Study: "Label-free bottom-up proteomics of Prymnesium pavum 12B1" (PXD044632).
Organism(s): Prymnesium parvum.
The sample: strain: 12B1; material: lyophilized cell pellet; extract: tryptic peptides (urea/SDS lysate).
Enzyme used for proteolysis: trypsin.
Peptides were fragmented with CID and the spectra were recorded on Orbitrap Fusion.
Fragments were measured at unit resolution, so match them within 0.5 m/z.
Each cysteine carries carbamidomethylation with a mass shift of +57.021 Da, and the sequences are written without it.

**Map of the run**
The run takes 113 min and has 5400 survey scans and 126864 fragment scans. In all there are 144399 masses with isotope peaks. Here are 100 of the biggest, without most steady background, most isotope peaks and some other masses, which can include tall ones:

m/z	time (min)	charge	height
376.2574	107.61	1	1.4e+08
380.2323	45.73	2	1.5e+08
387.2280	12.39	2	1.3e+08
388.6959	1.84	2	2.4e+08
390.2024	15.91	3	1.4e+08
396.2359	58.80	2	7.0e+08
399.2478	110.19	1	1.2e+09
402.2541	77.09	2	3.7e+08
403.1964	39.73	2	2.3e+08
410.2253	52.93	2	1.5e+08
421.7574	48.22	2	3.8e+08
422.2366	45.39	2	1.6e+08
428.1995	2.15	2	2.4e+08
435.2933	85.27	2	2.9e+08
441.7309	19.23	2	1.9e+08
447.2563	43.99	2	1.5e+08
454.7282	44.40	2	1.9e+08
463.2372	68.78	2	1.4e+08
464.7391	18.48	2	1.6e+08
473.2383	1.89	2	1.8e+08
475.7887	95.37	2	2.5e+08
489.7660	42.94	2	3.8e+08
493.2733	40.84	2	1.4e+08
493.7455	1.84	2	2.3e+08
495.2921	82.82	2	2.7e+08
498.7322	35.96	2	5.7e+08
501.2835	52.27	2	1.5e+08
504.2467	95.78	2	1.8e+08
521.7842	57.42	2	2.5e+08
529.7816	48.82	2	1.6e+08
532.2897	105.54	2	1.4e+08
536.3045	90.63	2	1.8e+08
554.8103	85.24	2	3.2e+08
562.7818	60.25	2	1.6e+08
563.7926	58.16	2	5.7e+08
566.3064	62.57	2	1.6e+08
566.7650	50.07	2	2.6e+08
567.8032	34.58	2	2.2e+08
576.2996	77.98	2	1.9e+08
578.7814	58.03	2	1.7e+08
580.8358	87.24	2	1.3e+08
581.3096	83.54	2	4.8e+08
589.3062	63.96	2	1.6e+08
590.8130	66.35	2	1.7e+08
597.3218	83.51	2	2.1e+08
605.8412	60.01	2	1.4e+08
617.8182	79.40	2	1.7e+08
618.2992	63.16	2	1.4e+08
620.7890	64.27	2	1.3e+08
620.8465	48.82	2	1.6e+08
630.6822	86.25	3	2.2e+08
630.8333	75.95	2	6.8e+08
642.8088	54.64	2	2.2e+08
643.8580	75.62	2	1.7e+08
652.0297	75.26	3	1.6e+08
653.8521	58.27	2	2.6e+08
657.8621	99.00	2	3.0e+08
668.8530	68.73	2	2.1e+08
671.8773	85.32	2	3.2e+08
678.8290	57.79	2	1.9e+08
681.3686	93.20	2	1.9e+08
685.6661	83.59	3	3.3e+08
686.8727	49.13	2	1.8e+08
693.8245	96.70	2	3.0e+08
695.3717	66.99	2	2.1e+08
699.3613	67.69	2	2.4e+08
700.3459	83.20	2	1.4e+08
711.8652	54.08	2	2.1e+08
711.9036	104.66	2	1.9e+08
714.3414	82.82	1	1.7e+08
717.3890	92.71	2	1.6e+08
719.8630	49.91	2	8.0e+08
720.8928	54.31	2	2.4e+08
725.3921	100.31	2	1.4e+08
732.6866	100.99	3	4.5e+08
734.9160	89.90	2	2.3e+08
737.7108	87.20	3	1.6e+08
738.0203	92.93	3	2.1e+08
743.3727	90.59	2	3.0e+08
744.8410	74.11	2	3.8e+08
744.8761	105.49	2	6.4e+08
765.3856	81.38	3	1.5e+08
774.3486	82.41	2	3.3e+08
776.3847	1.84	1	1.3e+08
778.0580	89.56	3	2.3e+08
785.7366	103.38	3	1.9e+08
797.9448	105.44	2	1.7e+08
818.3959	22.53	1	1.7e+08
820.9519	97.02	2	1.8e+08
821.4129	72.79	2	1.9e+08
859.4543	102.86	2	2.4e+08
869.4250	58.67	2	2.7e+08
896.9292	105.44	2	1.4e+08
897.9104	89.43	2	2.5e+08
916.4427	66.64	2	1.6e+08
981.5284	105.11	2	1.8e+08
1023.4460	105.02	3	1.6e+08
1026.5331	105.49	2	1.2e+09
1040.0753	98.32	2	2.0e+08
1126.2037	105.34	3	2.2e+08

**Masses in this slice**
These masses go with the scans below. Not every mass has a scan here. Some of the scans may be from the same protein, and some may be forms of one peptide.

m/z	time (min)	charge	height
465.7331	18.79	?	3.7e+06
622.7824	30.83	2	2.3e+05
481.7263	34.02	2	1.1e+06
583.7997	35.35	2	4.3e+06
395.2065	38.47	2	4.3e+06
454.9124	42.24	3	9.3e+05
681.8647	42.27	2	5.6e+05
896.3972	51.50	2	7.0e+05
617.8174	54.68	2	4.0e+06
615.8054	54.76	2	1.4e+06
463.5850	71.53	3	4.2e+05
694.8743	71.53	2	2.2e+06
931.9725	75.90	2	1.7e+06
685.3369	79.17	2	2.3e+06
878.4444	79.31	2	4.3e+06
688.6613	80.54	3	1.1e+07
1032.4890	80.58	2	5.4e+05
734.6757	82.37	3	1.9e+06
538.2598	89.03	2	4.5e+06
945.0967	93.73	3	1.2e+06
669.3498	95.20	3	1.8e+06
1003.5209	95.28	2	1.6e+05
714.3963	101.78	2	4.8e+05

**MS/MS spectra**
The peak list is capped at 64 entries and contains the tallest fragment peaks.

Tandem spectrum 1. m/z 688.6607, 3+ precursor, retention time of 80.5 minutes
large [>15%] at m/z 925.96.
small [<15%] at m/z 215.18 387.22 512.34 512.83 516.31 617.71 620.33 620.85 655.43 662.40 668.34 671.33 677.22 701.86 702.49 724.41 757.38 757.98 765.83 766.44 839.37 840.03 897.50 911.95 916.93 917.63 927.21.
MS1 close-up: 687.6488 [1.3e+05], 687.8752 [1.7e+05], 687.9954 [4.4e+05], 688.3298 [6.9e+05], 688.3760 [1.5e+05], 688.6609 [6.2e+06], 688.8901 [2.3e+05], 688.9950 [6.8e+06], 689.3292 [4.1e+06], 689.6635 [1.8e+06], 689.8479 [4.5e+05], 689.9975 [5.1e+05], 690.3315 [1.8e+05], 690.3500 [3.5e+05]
Rank 1: TLGDFQYTDGGVDHGINVR, 0.90
Explained peaks: 701.86 y13 2+; 215.18 b2; 620.33 y12 2+; 765.83 y14 2+

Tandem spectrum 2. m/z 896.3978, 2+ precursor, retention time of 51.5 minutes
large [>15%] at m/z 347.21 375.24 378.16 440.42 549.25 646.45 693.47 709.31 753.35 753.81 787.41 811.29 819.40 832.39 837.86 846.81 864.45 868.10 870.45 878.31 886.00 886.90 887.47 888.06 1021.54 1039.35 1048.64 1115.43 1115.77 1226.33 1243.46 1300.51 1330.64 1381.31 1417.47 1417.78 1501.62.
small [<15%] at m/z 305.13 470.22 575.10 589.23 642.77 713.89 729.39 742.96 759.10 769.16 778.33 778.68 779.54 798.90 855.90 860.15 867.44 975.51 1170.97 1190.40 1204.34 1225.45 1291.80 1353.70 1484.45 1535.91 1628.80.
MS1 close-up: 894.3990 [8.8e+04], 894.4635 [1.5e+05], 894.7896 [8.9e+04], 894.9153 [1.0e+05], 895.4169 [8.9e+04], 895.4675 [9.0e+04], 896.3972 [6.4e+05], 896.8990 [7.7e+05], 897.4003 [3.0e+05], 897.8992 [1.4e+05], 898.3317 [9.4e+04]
Rank 1: FAGVSSQSM[Oxidation]QGFGNSGSK, 0.99
Explained peaks: 549.25 y6 or b6; 1417.78 y14; 753.35 y8; 1115.43 y11; 1243.46 y12; 1330.64 y13; 347.21 a4; 886.90 precursor-H2O 2+; 1300.51 b13; 709.31 y14 2+; 378.16 y4; 787.41 y16 2+; 375.24 b4; 1039.35 b10; 1501.62 b15; 759.10 y15 2+; 1225.45 y12-H2O or b12-H2O

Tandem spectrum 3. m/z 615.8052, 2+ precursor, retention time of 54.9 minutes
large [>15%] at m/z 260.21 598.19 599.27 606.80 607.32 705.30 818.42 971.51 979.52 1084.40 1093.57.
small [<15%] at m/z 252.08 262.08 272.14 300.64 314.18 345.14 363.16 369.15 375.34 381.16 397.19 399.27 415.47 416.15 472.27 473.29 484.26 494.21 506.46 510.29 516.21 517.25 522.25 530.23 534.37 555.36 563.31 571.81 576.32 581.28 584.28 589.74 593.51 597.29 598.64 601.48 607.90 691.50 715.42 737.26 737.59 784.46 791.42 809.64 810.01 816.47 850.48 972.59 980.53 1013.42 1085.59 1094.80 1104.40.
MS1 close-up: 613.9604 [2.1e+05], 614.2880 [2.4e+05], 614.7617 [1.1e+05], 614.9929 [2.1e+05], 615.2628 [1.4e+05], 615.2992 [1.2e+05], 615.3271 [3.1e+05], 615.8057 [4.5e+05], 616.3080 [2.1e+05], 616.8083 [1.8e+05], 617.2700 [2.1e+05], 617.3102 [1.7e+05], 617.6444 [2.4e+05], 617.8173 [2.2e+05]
Rank 1: HNEISQFDLK, 0.99
Explained peaks: 606.80 precursor-H2O 2+; 971.51 b8; 1093.57 y9; 260.21 y2; 979.52 y8; 1084.40 b9; 581.28 b5; 737.26 y6; 850.48 y7; 252.08 b2; 369.15 y6 2+; 972.59 b8 M+1; 363.16 b3-H2O; 522.25 y4; 563.31 b5-H2O; 494.21 b4; 381.16 b3; 980.53 y8 M+1; 375.34 y3; 1085.59 b9 M+1

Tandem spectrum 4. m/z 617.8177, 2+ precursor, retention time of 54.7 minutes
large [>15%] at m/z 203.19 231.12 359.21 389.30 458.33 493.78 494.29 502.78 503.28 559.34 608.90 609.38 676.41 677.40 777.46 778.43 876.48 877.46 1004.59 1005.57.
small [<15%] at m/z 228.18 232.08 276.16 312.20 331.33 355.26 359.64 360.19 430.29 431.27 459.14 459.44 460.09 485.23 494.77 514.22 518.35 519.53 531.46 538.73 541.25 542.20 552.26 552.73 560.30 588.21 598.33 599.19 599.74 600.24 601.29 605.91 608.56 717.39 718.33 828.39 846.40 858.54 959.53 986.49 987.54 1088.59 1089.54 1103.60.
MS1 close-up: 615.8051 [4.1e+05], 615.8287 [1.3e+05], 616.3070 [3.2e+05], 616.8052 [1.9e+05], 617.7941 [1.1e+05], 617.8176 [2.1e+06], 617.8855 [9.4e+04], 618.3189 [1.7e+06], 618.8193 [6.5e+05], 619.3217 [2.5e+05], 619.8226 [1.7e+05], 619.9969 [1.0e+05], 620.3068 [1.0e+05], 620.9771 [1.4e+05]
Rank 1: MVQVTGTELEK, 0.99
Explained peaks: 676.41 y6; 777.46 y7; 876.48 y8; 359.21 b3; 1004.59 y9; 559.34 b5; 502.78 y9 2+; 458.33 b4; 608.90 precursor-H2O 2+; 877.46 y8 M+1; 778.43 y7 M+1; 677.40 y6 M+1; 203.19 a2; 1005.57 y9 M+1; 231.12 b2; 389.30 y3; 541.25 b5-H2O; 560.30 b5 M+1; 430.29 a4; 518.35 y4; 1088.59 b10; 598.33 b6-H2O; 276.16 y2; 717.39 b7; 959.53 b9; 1089.54 b10 M+1; 459.14 b4 M+1; 846.40 b8; 987.54 y9-NH3; 599.19 b6-H2O M+1; 858.54 y8-H2O; 1103.60 y10; 986.49 y9-H2O; 718.33 b7 M+1; 828.39 b8-H2O; 519.53 y4 M+1; 331.33 a3

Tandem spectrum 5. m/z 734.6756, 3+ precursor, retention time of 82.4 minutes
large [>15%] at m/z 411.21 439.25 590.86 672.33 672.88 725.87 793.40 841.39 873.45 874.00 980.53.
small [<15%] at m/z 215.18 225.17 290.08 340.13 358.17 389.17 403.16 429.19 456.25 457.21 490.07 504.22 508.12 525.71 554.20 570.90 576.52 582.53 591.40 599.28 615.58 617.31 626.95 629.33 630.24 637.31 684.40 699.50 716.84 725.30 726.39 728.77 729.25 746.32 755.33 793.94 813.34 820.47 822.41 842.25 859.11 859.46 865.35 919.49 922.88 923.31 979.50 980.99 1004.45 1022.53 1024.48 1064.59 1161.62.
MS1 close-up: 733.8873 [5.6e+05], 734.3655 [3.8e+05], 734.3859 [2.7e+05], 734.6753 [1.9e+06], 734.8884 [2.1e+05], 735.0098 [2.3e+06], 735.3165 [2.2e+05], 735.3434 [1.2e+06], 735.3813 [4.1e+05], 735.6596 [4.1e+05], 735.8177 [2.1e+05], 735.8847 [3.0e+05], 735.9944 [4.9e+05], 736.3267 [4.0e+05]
Rank 1: ELDVCEIYPQSLAHNSNGR, 0.99
Explained peaks: 873.45 y15 2+; 672.33 y12 2+; 590.86 y11 2+; 793.40 y14 2+; 980.53 y17 2+; 439.25 b4-H2O; 841.39 b7-H2O; 340.13 b3-H2O; 599.28 b5-H2O; 457.21 b4; 859.46 b7; 617.31 b5; 922.88 y16 2+; 1004.45 b8-H2O; 358.17 b3; 755.33 y7; 1022.53 b8; 842.25 b7-H2O M+1; 746.32 b6; 225.17 b2-H2O; 684.40 y6

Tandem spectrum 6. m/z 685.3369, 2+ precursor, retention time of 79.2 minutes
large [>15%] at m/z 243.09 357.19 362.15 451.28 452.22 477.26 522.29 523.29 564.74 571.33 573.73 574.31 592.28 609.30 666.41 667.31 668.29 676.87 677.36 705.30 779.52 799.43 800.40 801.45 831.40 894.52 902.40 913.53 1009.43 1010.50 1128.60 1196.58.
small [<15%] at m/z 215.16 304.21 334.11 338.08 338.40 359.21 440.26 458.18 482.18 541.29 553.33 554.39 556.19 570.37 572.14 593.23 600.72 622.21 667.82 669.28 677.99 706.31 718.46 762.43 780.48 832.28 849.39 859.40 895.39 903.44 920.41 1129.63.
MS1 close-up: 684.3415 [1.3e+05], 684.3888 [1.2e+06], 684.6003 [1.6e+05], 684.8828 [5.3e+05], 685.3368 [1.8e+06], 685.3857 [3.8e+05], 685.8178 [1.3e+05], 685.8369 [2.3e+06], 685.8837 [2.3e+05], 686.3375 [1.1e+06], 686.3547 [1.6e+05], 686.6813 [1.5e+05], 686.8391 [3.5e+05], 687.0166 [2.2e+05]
Rank 1: LENTLNYAFER, 0.99
Explained peaks: 571.33 b5; 451.28 y3; 799.43 y6; 522.29 y4; 894.52 y7-H2O; 831.40 b7-NH3; 243.09 b2; 902.40 b8-NH3; 357.19 b3; 452.22 y3 M+1; 458.18 b4; 215.16 a2; 895.39 y7-H2O M+1; 572.14 b5 M+1; 440.26 b4-H2O; 554.39 b5-NH3; 553.33 b5-H2O; 304.21 y2; 903.44 b8-NH3 M+1; 832.28 b7-NH3 M+1

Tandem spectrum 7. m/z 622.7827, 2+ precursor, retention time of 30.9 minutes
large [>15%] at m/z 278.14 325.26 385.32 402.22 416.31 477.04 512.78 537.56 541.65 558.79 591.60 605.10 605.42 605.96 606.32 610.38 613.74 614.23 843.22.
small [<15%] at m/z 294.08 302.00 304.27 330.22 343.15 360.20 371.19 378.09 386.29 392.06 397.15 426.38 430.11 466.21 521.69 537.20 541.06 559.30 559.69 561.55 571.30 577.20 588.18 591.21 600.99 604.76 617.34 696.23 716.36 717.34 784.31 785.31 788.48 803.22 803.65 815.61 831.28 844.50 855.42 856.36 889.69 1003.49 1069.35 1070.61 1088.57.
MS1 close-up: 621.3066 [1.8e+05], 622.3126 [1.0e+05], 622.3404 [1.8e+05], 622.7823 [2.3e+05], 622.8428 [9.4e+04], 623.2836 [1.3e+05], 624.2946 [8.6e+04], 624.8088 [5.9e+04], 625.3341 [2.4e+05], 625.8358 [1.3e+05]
Rank 1: YGGFSSEDARR, 0.70; else anything else, 0.30
Explained peaks: 614.23 precursor-H2O 2+; 402.22 y3; 278.14 b3; 512.78 y9 2+; 843.22 b8; 397.15 a4; 1070.61 b10

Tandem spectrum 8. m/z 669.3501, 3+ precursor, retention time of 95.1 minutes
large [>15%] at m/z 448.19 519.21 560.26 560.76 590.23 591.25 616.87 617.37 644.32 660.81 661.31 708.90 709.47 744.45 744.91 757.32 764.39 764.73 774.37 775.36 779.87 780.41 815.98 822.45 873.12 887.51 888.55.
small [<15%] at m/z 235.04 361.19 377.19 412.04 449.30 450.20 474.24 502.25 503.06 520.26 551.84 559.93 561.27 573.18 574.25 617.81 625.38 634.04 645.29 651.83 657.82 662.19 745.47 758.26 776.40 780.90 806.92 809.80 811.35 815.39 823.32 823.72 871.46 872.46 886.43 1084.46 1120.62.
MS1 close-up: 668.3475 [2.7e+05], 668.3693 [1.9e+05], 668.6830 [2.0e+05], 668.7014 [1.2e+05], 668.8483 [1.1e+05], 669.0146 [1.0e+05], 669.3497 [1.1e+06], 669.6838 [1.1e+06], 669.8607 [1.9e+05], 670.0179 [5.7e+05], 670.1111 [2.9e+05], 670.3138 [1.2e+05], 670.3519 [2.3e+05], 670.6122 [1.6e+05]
Rank 1: DFNAAAAILPTVPHGELNR, 0.99
Explained peaks: 560.76 y10 2+; 744.91 y14 2+; 616.87 y11 2+; 780.41 y15 2+; 590.23 b6; 519.21 b5; 887.51 b9; 708.90 y13 2+; 774.37 b8; 448.19 b4; 644.32 b7-NH3; 661.31 b7; 822.45 y7; 591.25 b6 M+1; 775.36 b8 M+1; 757.32 b8-NH3; 573.18 b6-NH3; 823.32 y7 M+1; 520.26 b5 M+1; 872.46 y17 2+; 377.19 b3; 502.25 b5-NH3; 758.26 b8-NH3 M+1; 662.19 b7 M+1; 235.04 a2; 574.25 b6-NH3 M+1; 449.30 b4 M+1; 815.39 y16 2+; 503.06 b5-NH3 M+1

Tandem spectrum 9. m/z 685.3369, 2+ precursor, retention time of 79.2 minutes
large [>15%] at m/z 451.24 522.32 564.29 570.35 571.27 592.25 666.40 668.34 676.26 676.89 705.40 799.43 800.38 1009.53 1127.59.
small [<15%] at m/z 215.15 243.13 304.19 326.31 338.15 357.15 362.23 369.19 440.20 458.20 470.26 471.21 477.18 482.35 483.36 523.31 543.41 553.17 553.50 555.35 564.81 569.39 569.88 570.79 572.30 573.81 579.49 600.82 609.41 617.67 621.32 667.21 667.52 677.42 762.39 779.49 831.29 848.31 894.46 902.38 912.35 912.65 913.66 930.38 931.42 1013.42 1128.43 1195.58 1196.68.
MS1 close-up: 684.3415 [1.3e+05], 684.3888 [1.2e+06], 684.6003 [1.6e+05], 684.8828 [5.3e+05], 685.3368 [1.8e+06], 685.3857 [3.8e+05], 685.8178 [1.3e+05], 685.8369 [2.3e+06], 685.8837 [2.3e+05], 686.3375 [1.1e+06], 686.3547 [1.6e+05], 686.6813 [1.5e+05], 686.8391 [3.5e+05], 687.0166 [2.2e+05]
The same precursor as scan 6 and at about the same time. The peaks in common include that scan's b2, b3, b4, y2, y3, y4 and y6.
Rank 1: LENTLNYAFER, 0.99
Explained peaks: 799.43 y6; 451.24 y3; 676.26 precursor-H2O 2+; 522.32 y4; 1127.59 y9; 800.38 y6 M+1; 668.34 b6-NH3 or y5-NH3; 564.29 y9 2+; 902.38 b8-NH3; 1128.43 y9 M+1; 243.13 b2; 458.20 b4; 912.35 y7; 304.19 y2; 357.15 b3; 1013.42 y8; 894.46 y7-H2O; 440.20 b4-H2O; 543.41 a5; 555.35 y9-H2O 2+; 848.31 b7; 215.15 a2; 1195.58 b10; 523.31 y4 M+1; 1196.68 b10 M+1

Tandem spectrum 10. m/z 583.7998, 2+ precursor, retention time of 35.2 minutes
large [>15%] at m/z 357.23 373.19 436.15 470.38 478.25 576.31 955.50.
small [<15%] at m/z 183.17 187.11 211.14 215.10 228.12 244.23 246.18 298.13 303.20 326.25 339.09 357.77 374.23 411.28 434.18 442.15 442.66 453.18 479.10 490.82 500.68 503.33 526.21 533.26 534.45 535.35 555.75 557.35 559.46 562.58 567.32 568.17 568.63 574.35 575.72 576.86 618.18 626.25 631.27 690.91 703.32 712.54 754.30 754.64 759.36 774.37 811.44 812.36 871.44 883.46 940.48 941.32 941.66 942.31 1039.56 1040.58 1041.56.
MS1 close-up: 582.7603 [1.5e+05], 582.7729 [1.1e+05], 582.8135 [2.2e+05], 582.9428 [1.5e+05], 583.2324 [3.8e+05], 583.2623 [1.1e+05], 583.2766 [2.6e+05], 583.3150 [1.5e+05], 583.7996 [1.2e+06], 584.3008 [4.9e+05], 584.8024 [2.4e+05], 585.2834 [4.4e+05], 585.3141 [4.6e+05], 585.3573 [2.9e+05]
Rank 1: no reliable match

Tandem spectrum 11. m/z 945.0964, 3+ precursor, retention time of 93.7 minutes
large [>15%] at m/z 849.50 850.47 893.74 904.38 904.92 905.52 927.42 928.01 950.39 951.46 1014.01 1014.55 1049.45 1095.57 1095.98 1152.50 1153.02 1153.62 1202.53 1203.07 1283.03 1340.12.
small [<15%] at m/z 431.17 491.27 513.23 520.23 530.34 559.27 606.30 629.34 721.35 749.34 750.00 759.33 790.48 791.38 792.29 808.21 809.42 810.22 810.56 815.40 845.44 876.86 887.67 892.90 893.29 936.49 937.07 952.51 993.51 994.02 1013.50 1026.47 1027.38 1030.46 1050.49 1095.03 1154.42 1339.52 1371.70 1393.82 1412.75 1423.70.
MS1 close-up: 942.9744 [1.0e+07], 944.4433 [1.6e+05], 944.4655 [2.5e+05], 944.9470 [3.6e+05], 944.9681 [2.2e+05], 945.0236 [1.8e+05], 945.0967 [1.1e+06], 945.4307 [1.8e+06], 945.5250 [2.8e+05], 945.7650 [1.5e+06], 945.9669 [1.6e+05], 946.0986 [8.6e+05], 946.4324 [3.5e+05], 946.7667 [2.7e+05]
Rank 1: GVNCVDYFAGGDRPYLVTGADDNMVK, 0.99
Explained peaks: 1153.02 y21 2+; 904.92 y17 2+; 950.39 y9; 849.50 y8; 951.46 y9 M+1; 850.47 y8 M+1; 1049.45 y10; 1202.53 y22 2+; 1050.49 y10 M+1; 808.21 b7; 1026.47 b9; 792.29 y7; 892.90 b16 2+; 491.27 y4; 606.30 y5; 721.35 y6; 1013.50 y19 2+; 1095.03 y20 2+; 530.34 b5; 1339.52 y24 2+; 431.17 b4; 513.23 b5-NH3

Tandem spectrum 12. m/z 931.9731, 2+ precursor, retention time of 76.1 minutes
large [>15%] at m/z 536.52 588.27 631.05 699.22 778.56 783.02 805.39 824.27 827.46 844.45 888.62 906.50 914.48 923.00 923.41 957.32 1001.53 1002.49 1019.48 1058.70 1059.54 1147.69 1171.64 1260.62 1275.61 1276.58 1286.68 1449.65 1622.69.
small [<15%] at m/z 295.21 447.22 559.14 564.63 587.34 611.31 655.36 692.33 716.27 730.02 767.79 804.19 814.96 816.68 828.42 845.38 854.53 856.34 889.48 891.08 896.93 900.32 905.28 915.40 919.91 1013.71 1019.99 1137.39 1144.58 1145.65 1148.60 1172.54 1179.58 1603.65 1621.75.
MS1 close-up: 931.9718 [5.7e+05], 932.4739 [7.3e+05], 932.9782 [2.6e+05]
Rank 1: LQTAYDITIQQPTENK, 0.99
Explained peaks: 588.27 y5; 1058.70 y9; 844.45 y7; 1275.61 b11; 805.39 b7; 923.41 precursor-H2O 2+; 1449.65 y12; 957.32 y8; 1286.68 y11; 1276.58 b11 M+1; 1059.54 y9 M+1; 1001.53 b9-H2O; 827.46 y7-NH3; 1147.69 b10; 1019.48 b9; 1171.64 y10; 906.50 b8; 1622.69 y14 M+1; 716.27 y6; 1621.75 y14; 1148.60 b10 M+1; 1172.54 y10 M+1; 692.33 b6; 845.38 y7 M+1; 828.42 y7-NH3 M+1

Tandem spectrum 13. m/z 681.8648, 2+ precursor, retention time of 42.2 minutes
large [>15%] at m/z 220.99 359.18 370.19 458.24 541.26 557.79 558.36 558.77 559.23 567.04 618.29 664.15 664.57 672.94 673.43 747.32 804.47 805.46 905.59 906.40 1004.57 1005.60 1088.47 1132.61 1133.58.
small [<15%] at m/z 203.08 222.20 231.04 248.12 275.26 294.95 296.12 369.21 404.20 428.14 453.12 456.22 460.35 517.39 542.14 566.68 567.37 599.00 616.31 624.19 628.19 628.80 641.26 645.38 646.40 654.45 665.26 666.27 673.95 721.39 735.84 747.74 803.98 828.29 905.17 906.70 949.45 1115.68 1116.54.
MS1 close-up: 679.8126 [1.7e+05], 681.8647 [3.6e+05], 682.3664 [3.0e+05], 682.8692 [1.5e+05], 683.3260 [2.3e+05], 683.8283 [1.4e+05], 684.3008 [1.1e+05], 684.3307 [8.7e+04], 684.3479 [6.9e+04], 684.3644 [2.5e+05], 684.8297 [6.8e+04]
Compared with scan 4, the neutral mass is about 128.09 Da heavier. Shared peaks include that scan's b2, b3, b4 and b10. Shifted by that mass: that scan's y2 to 404.20 (y3 here), y3 to 517.39 (y4 here), y4 to 646.40 (y5 here), y6 to 804.47 (y7 here), y7 to 905.59 (y8 here).
Rank 1: MVQVTGTELEKK, 0.99
Explained peaks: 905.59 y8; 359.18 b3; 804.47 y7; 1004.57 y9; 672.94 precursor-H2O 2+; 1088.47 b10; 1005.60 y9 M+1; 1132.61 y10; 458.24 b4; 747.32 y6; 567.04 y10 2+; 805.46 y7 M+1; 1133.58 y10 M+1; 541.26 b5-H2O; 906.40 y8 M+1; 616.31 b6; 275.26 y2; 203.08 a2; 517.39 y4; 646.40 y5; 404.20 y3; 231.04 b2; 453.12 y8 2+; 828.29 b8-H2O

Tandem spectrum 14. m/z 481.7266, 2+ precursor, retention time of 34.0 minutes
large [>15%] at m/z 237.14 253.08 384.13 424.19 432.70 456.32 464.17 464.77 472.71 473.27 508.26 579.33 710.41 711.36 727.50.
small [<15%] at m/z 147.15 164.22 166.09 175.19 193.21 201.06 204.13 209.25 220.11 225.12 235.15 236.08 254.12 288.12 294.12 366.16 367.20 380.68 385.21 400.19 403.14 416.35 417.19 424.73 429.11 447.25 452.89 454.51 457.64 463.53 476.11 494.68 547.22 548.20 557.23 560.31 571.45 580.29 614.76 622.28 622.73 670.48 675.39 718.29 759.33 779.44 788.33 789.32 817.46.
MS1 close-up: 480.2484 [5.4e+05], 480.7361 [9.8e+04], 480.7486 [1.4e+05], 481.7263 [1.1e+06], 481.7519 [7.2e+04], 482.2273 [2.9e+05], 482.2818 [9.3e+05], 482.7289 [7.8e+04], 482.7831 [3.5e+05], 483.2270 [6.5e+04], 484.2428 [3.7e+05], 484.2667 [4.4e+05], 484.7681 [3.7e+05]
Rank 1: DHMYQLR, 0.99
Explained peaks: 472.71 precursor-H2O 2+; 710.41 y5; 253.08 b2; 579.33 y4; 711.36 y5 M+1; 384.13 b3; 424.19 y6 2+; 416.35 y3; 580.29 y4 M+1; 236.08 b2-NH3; 235.15 b2-H2O; 385.21 b3 M+1; 366.16 b3-H2O; 175.19 y1; 288.12 y2; 547.22 b4; 788.33 b6; 225.12 a2; 675.39 b5; 548.20 b4 M+1; 417.19 y3 M+1

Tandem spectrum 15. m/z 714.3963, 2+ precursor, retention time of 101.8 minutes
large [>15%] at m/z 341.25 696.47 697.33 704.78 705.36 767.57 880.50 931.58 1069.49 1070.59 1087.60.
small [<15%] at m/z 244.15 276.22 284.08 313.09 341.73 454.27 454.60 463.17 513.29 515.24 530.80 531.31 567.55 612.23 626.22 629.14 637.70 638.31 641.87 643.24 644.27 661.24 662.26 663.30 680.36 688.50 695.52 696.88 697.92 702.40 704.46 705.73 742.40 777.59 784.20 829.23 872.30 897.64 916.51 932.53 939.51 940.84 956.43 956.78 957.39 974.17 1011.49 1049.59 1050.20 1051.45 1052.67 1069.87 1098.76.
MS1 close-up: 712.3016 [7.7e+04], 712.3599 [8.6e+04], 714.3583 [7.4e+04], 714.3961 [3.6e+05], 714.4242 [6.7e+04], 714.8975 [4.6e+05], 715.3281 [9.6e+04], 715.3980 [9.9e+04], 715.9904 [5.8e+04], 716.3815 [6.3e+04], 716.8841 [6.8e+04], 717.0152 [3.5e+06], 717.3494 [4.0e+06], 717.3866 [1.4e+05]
Rank 1: GNGTSMISLILPPK, 0.99
Explained peaks: 341.25 y3; 1087.60 b11; 705.36 precursor-H2O 2+; 767.57 y7; 1070.59 b11-NH3; 1069.49 b11-H2O; 880.50 y8; 454.27 y4; 531.31 b6-NH3; 1098.76 y10; 644.27 b7-NH3; 661.24 b7; 956.43 b10-H2O; 680.36 y6; 567.55 y5; 643.24 b7-H2O; 244.15 y2; 1011.49 y9; 313.09 b4-NH3

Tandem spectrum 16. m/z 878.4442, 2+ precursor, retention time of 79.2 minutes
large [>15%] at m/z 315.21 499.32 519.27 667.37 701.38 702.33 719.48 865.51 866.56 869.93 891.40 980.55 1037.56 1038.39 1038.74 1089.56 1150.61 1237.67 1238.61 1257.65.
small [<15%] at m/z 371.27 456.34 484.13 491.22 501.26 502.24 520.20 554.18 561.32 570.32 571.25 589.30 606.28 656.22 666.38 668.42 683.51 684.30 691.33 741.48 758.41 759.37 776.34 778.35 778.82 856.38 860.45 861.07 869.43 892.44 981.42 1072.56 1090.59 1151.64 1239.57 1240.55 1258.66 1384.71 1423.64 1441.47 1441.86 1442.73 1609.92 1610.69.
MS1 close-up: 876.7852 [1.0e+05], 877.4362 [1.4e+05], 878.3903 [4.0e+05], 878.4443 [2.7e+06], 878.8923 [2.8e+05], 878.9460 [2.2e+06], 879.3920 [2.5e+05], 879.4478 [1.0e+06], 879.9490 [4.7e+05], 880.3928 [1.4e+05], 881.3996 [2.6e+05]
Rank 1: SLGNFSLGDPTPAP[Oxidation]APAK, 0.70; else anything else, 0.30
Explained peaks: 865.51 y9; 1037.56 y11; 667.37 y7; 1237.67 y13; 866.56 y9 M+1; 499.32 y5; 891.40 b9; 1150.61 y12; 1238.61 y13 M+1; 980.55 y10; 702.33 b7-NH3; 1257.65 b13; 1038.39 y11 M+1; 1089.56 b11; 719.48 b7; 701.38 b7-H2O; 315.21 y3; 519.27 b5; 1151.64 y12 M+1; 869.43 precursor-H2O 2+; 1442.73 b15 M+1; 1441.86 b15; 778.35 y16 2+; 1090.59 b11 M+1; 1384.71 y14; 981.42 y10 M+1; 668.42 y7 M+1; 501.26 b5-H2O; 589.30 b6-NH3; 1258.66 b13 M+1; 570.32 y6; 1072.56 b11-NH3; 776.34 b8; 691.33 a7; 1609.92 b17; 1240.55 b13-NH3; 759.37 b8-NH3; 892.44 b9 M+1; 606.28 b6; 491.22 a5; 758.41 b8-H2O; 520.20 b5 M+1; 1423.64 b15-H2O

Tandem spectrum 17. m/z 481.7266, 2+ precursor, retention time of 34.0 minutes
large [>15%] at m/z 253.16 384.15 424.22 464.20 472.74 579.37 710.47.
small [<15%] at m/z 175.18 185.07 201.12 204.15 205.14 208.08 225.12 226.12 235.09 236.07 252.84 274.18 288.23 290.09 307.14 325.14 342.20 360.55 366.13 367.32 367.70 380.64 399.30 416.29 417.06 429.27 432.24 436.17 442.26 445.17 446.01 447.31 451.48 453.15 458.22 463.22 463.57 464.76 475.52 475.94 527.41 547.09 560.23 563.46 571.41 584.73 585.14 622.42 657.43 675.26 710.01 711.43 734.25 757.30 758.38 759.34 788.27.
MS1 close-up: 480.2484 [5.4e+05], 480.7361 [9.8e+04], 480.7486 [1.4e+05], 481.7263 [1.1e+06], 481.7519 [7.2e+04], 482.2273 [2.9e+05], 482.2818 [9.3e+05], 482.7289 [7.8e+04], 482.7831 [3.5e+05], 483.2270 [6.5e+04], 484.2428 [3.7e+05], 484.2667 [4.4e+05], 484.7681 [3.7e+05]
The same precursor as scan 14 and at about the same time. The peaks in common include that scan's b5, b6, y1, y2, y3, y4, y5 and y6 2+.
Rank 1: DHMYQLR, 0.99
Explained peaks: 472.74 precursor-H2O 2+; 710.47 y5; 253.16 b2; 579.37 y4; 424.22 y6 2+; 384.15 b3; 416.29 y3; 236.07 b2-NH3; 235.09 b2-H2O; 366.13 b3-H2O; 225.12 a2; 288.23 y2; 399.30 y3-NH3; 175.18 y1; 788.27 b6; 675.26 b5; 711.43 y5 M+1; 367.32 b3-H2O M+1

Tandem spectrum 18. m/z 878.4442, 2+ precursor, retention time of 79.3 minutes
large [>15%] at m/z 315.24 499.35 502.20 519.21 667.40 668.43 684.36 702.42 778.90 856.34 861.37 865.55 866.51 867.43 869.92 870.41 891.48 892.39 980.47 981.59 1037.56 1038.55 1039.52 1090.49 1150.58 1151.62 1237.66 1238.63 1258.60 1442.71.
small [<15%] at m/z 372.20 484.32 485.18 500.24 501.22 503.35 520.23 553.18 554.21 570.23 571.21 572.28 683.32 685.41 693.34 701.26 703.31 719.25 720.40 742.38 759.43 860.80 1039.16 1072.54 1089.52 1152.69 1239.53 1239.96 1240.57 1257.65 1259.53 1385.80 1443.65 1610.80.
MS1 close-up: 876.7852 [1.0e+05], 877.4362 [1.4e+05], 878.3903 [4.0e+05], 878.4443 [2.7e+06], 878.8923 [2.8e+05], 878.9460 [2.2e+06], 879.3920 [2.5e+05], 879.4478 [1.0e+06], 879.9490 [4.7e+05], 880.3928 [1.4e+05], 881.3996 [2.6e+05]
Rank 1: SLGNFSLGDPTPAP[Oxidation]APAK, 0.65; else SLGNFSLGDPTPAPAP[Oxidation]AK, 0.10; else anything else, 0.25
Too few site-determining ions to place the modification firmly.
Explained peaks for the leading candidate: 865.55 y9; 1037.56 y11; 667.40 y7; 668.43 y7 M+1; 1237.66 y13; 702.42 b7-NH3; 499.35 y5; 315.24 y3; 891.48 b9; 980.47 y10; 519.21 b5; 1150.58 y12; 502.20 b5-NH3; 703.31 b7-NH3 M+1; 500.24 y5 M+1; 1072.54 b11-NH3; 1089.52 b11; 372.20 b4; 1257.65 b13; 759.43 b8-NH3; 553.18 y6-NH3; 570.23 y6; 719.25 b7; 693.34 y14 2+

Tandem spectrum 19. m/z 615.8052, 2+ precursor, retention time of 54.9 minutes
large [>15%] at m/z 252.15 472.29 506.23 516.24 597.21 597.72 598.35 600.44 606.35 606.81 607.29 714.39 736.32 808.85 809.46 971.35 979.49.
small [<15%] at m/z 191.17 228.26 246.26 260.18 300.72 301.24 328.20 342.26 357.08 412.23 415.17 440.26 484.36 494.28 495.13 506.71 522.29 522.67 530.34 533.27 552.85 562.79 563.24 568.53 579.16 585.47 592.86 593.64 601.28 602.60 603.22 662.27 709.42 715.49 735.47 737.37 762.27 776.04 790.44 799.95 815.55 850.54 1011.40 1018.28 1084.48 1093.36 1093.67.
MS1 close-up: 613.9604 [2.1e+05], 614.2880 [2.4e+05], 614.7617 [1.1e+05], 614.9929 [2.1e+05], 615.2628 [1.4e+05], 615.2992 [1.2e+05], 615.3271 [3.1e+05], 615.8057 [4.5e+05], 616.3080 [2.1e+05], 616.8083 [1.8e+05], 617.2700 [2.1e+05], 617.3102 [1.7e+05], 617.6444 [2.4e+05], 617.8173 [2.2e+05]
The same precursor as scan 3 and at about the same time. Shared peaks include scan 3's b8, b9, y2, y4, y6, y7, y8 and y9.
Rank 1: HNEISQFDLK, 0.99
Explained peaks: 606.35 precursor-H2O 2+; 971.35 b8; 252.15 b2; 979.49 y8; 494.28 b4; 260.18 y2; 850.54 y7; 1084.48 b9; 737.37 y6; 1093.67 y9; 563.24 b5-H2O; 495.13 b4 M+1; 522.29 y4; 709.42 b6

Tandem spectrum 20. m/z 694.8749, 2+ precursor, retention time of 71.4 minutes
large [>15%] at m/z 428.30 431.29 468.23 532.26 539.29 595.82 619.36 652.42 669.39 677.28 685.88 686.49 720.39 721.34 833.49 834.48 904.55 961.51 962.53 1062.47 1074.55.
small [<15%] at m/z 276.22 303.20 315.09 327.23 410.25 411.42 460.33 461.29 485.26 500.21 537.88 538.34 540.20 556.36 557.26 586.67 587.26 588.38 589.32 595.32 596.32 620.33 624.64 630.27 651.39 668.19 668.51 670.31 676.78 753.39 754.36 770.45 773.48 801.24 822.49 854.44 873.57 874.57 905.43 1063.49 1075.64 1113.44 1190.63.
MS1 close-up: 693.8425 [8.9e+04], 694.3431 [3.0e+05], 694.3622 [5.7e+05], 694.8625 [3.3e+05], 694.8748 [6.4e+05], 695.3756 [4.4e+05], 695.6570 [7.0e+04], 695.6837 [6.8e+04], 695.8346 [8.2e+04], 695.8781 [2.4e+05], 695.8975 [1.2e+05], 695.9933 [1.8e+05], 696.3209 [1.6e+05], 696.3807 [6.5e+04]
Rank 1: QSVLGAITSTQQR, 0.99
Explained peaks: 720.39 y6; 685.88 precursor-H2O 2+; 961.51 y9; 833.49 y7; 619.36 y5; 539.29 b6-NH3; 652.42 b7-NH3; 962.53 y9 M+1; 1074.55 y10; 532.26 y4; 721.34 y6 M+1; 669.39 b7; 468.23 b5-NH3; 834.48 y7 M+1; 428.30 b4; 431.29 y3; 904.55 y8; 410.25 b4-H2O; 753.39 b8-NH3; 315.09 b3; 651.39 b7-H2O; 303.20 y2; 1075.64 y10 M+1; 537.88 y10 2+; 770.45 b8; 540.20 b6-NH3 M+1; 620.33 y5 M+1; 556.36 b6; 587.26 y11 2+; 754.36 b8-NH3 M+1; 538.34 b6-H2O; 485.26 b5; 670.31 b7 M+1

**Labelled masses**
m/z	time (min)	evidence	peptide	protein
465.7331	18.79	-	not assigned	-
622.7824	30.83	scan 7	YGGFSSEDARR (uncertain)	ENTH domain-containing protein (A0AB34J237), if the peptide is right
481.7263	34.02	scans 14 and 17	DHMYQLR	ENTH domain-containing protein (A0AB34J237)
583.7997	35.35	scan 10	not assigned	-
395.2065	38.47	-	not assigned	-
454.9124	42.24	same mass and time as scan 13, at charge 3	MVQVTGTELEKK	ENTH domain-containing protein (A0AB34J237)
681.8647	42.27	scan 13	MVQVTGTELEKK	ENTH domain-containing protein (A0AB34J237)
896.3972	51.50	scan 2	FAGVSSQSM[Oxidation]QGFGNSGSK	ENTH domain-containing protein (A0AB34J237)
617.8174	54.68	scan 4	MVQVTGTELEK	ENTH domain-containing protein (A0AB34J237)
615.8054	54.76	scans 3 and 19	HNEISQFDLK	Coatomer subunit beta' (A0AB34JF09)
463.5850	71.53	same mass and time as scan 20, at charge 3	QSVLGAITSTQQR	eRF1/Pelota-like N-terminal domain-containing protein (A0AB34JM44)
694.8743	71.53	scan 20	QSVLGAITSTQQR	eRF1/Pelota-like N-terminal domain-containing protein (A0AB34JM44)
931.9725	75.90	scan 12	LQTAYDITIQQPTENK	Coatomer subunit beta' (A0AB34JF09)
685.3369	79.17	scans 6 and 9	LENTLNYAFER	Coatomer subunit beta' (A0AB34JF09)
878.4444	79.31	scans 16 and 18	SLGNFSLGDPTPAP[Oxidation]APAK (uncertain)	ENTH domain-containing protein (A0AB34J237), if the peptide is right
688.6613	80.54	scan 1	TLGDFQYTDGGVDHGINVR	ENTH domain-containing protein (A0AB34J237)
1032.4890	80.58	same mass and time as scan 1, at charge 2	TLGDFQYTDGGVDHGINVR	ENTH domain-containing protein (A0AB34J237)
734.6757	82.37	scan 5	ELDVCEIYPQSLAHNSNGR	Coatomer subunit beta' (A0AB34JF09)
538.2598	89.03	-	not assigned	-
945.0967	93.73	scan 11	GVNCVDYFAGGDRPYLVTGADDNMVK	Coatomer subunit beta' (A0AB34JF09)
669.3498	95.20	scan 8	DFNAAAAILPTVPHGELNR	Coatomer subunit beta' (A0AB34JF09)
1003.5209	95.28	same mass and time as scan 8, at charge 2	DFNAAAAILPTVPHGELNR	Coatomer subunit beta' (A0AB34JF09)
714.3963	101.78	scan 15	GNGTSMISLILPPK	eRF1/Pelota-like N-terminal domain-containing protein (A0AB34JM44)

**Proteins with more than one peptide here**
- Scans 1, 2, 4, 13, 14 and 17: 5 peptides of ENTH domain-containing protein (AB1Y20_006029, A0AB34J237). These scans cover residues 65-76, 151-176 and 206-223 of its 623 residues. Scans 7, 16 and 18 may belong here too.
- Scans 3, 5, 6, 8, 9, 11, 12 and 19: 6 peptides of Coatomer subunit beta' (AB1Y20_023666, A0AB34JF09). These scans cover residues 187-212, 263-273, 319-328, 347-365, 602-620 and 654-669 of its 965 residues.
- Scans 15 and 20: 2 peptides of eRF1/Pelota-like N-terminal domain-containing protein (AB1Y20_017421, A0AB34JM44). These scans cover residues 31-44 and 71-83 of its 432 residues.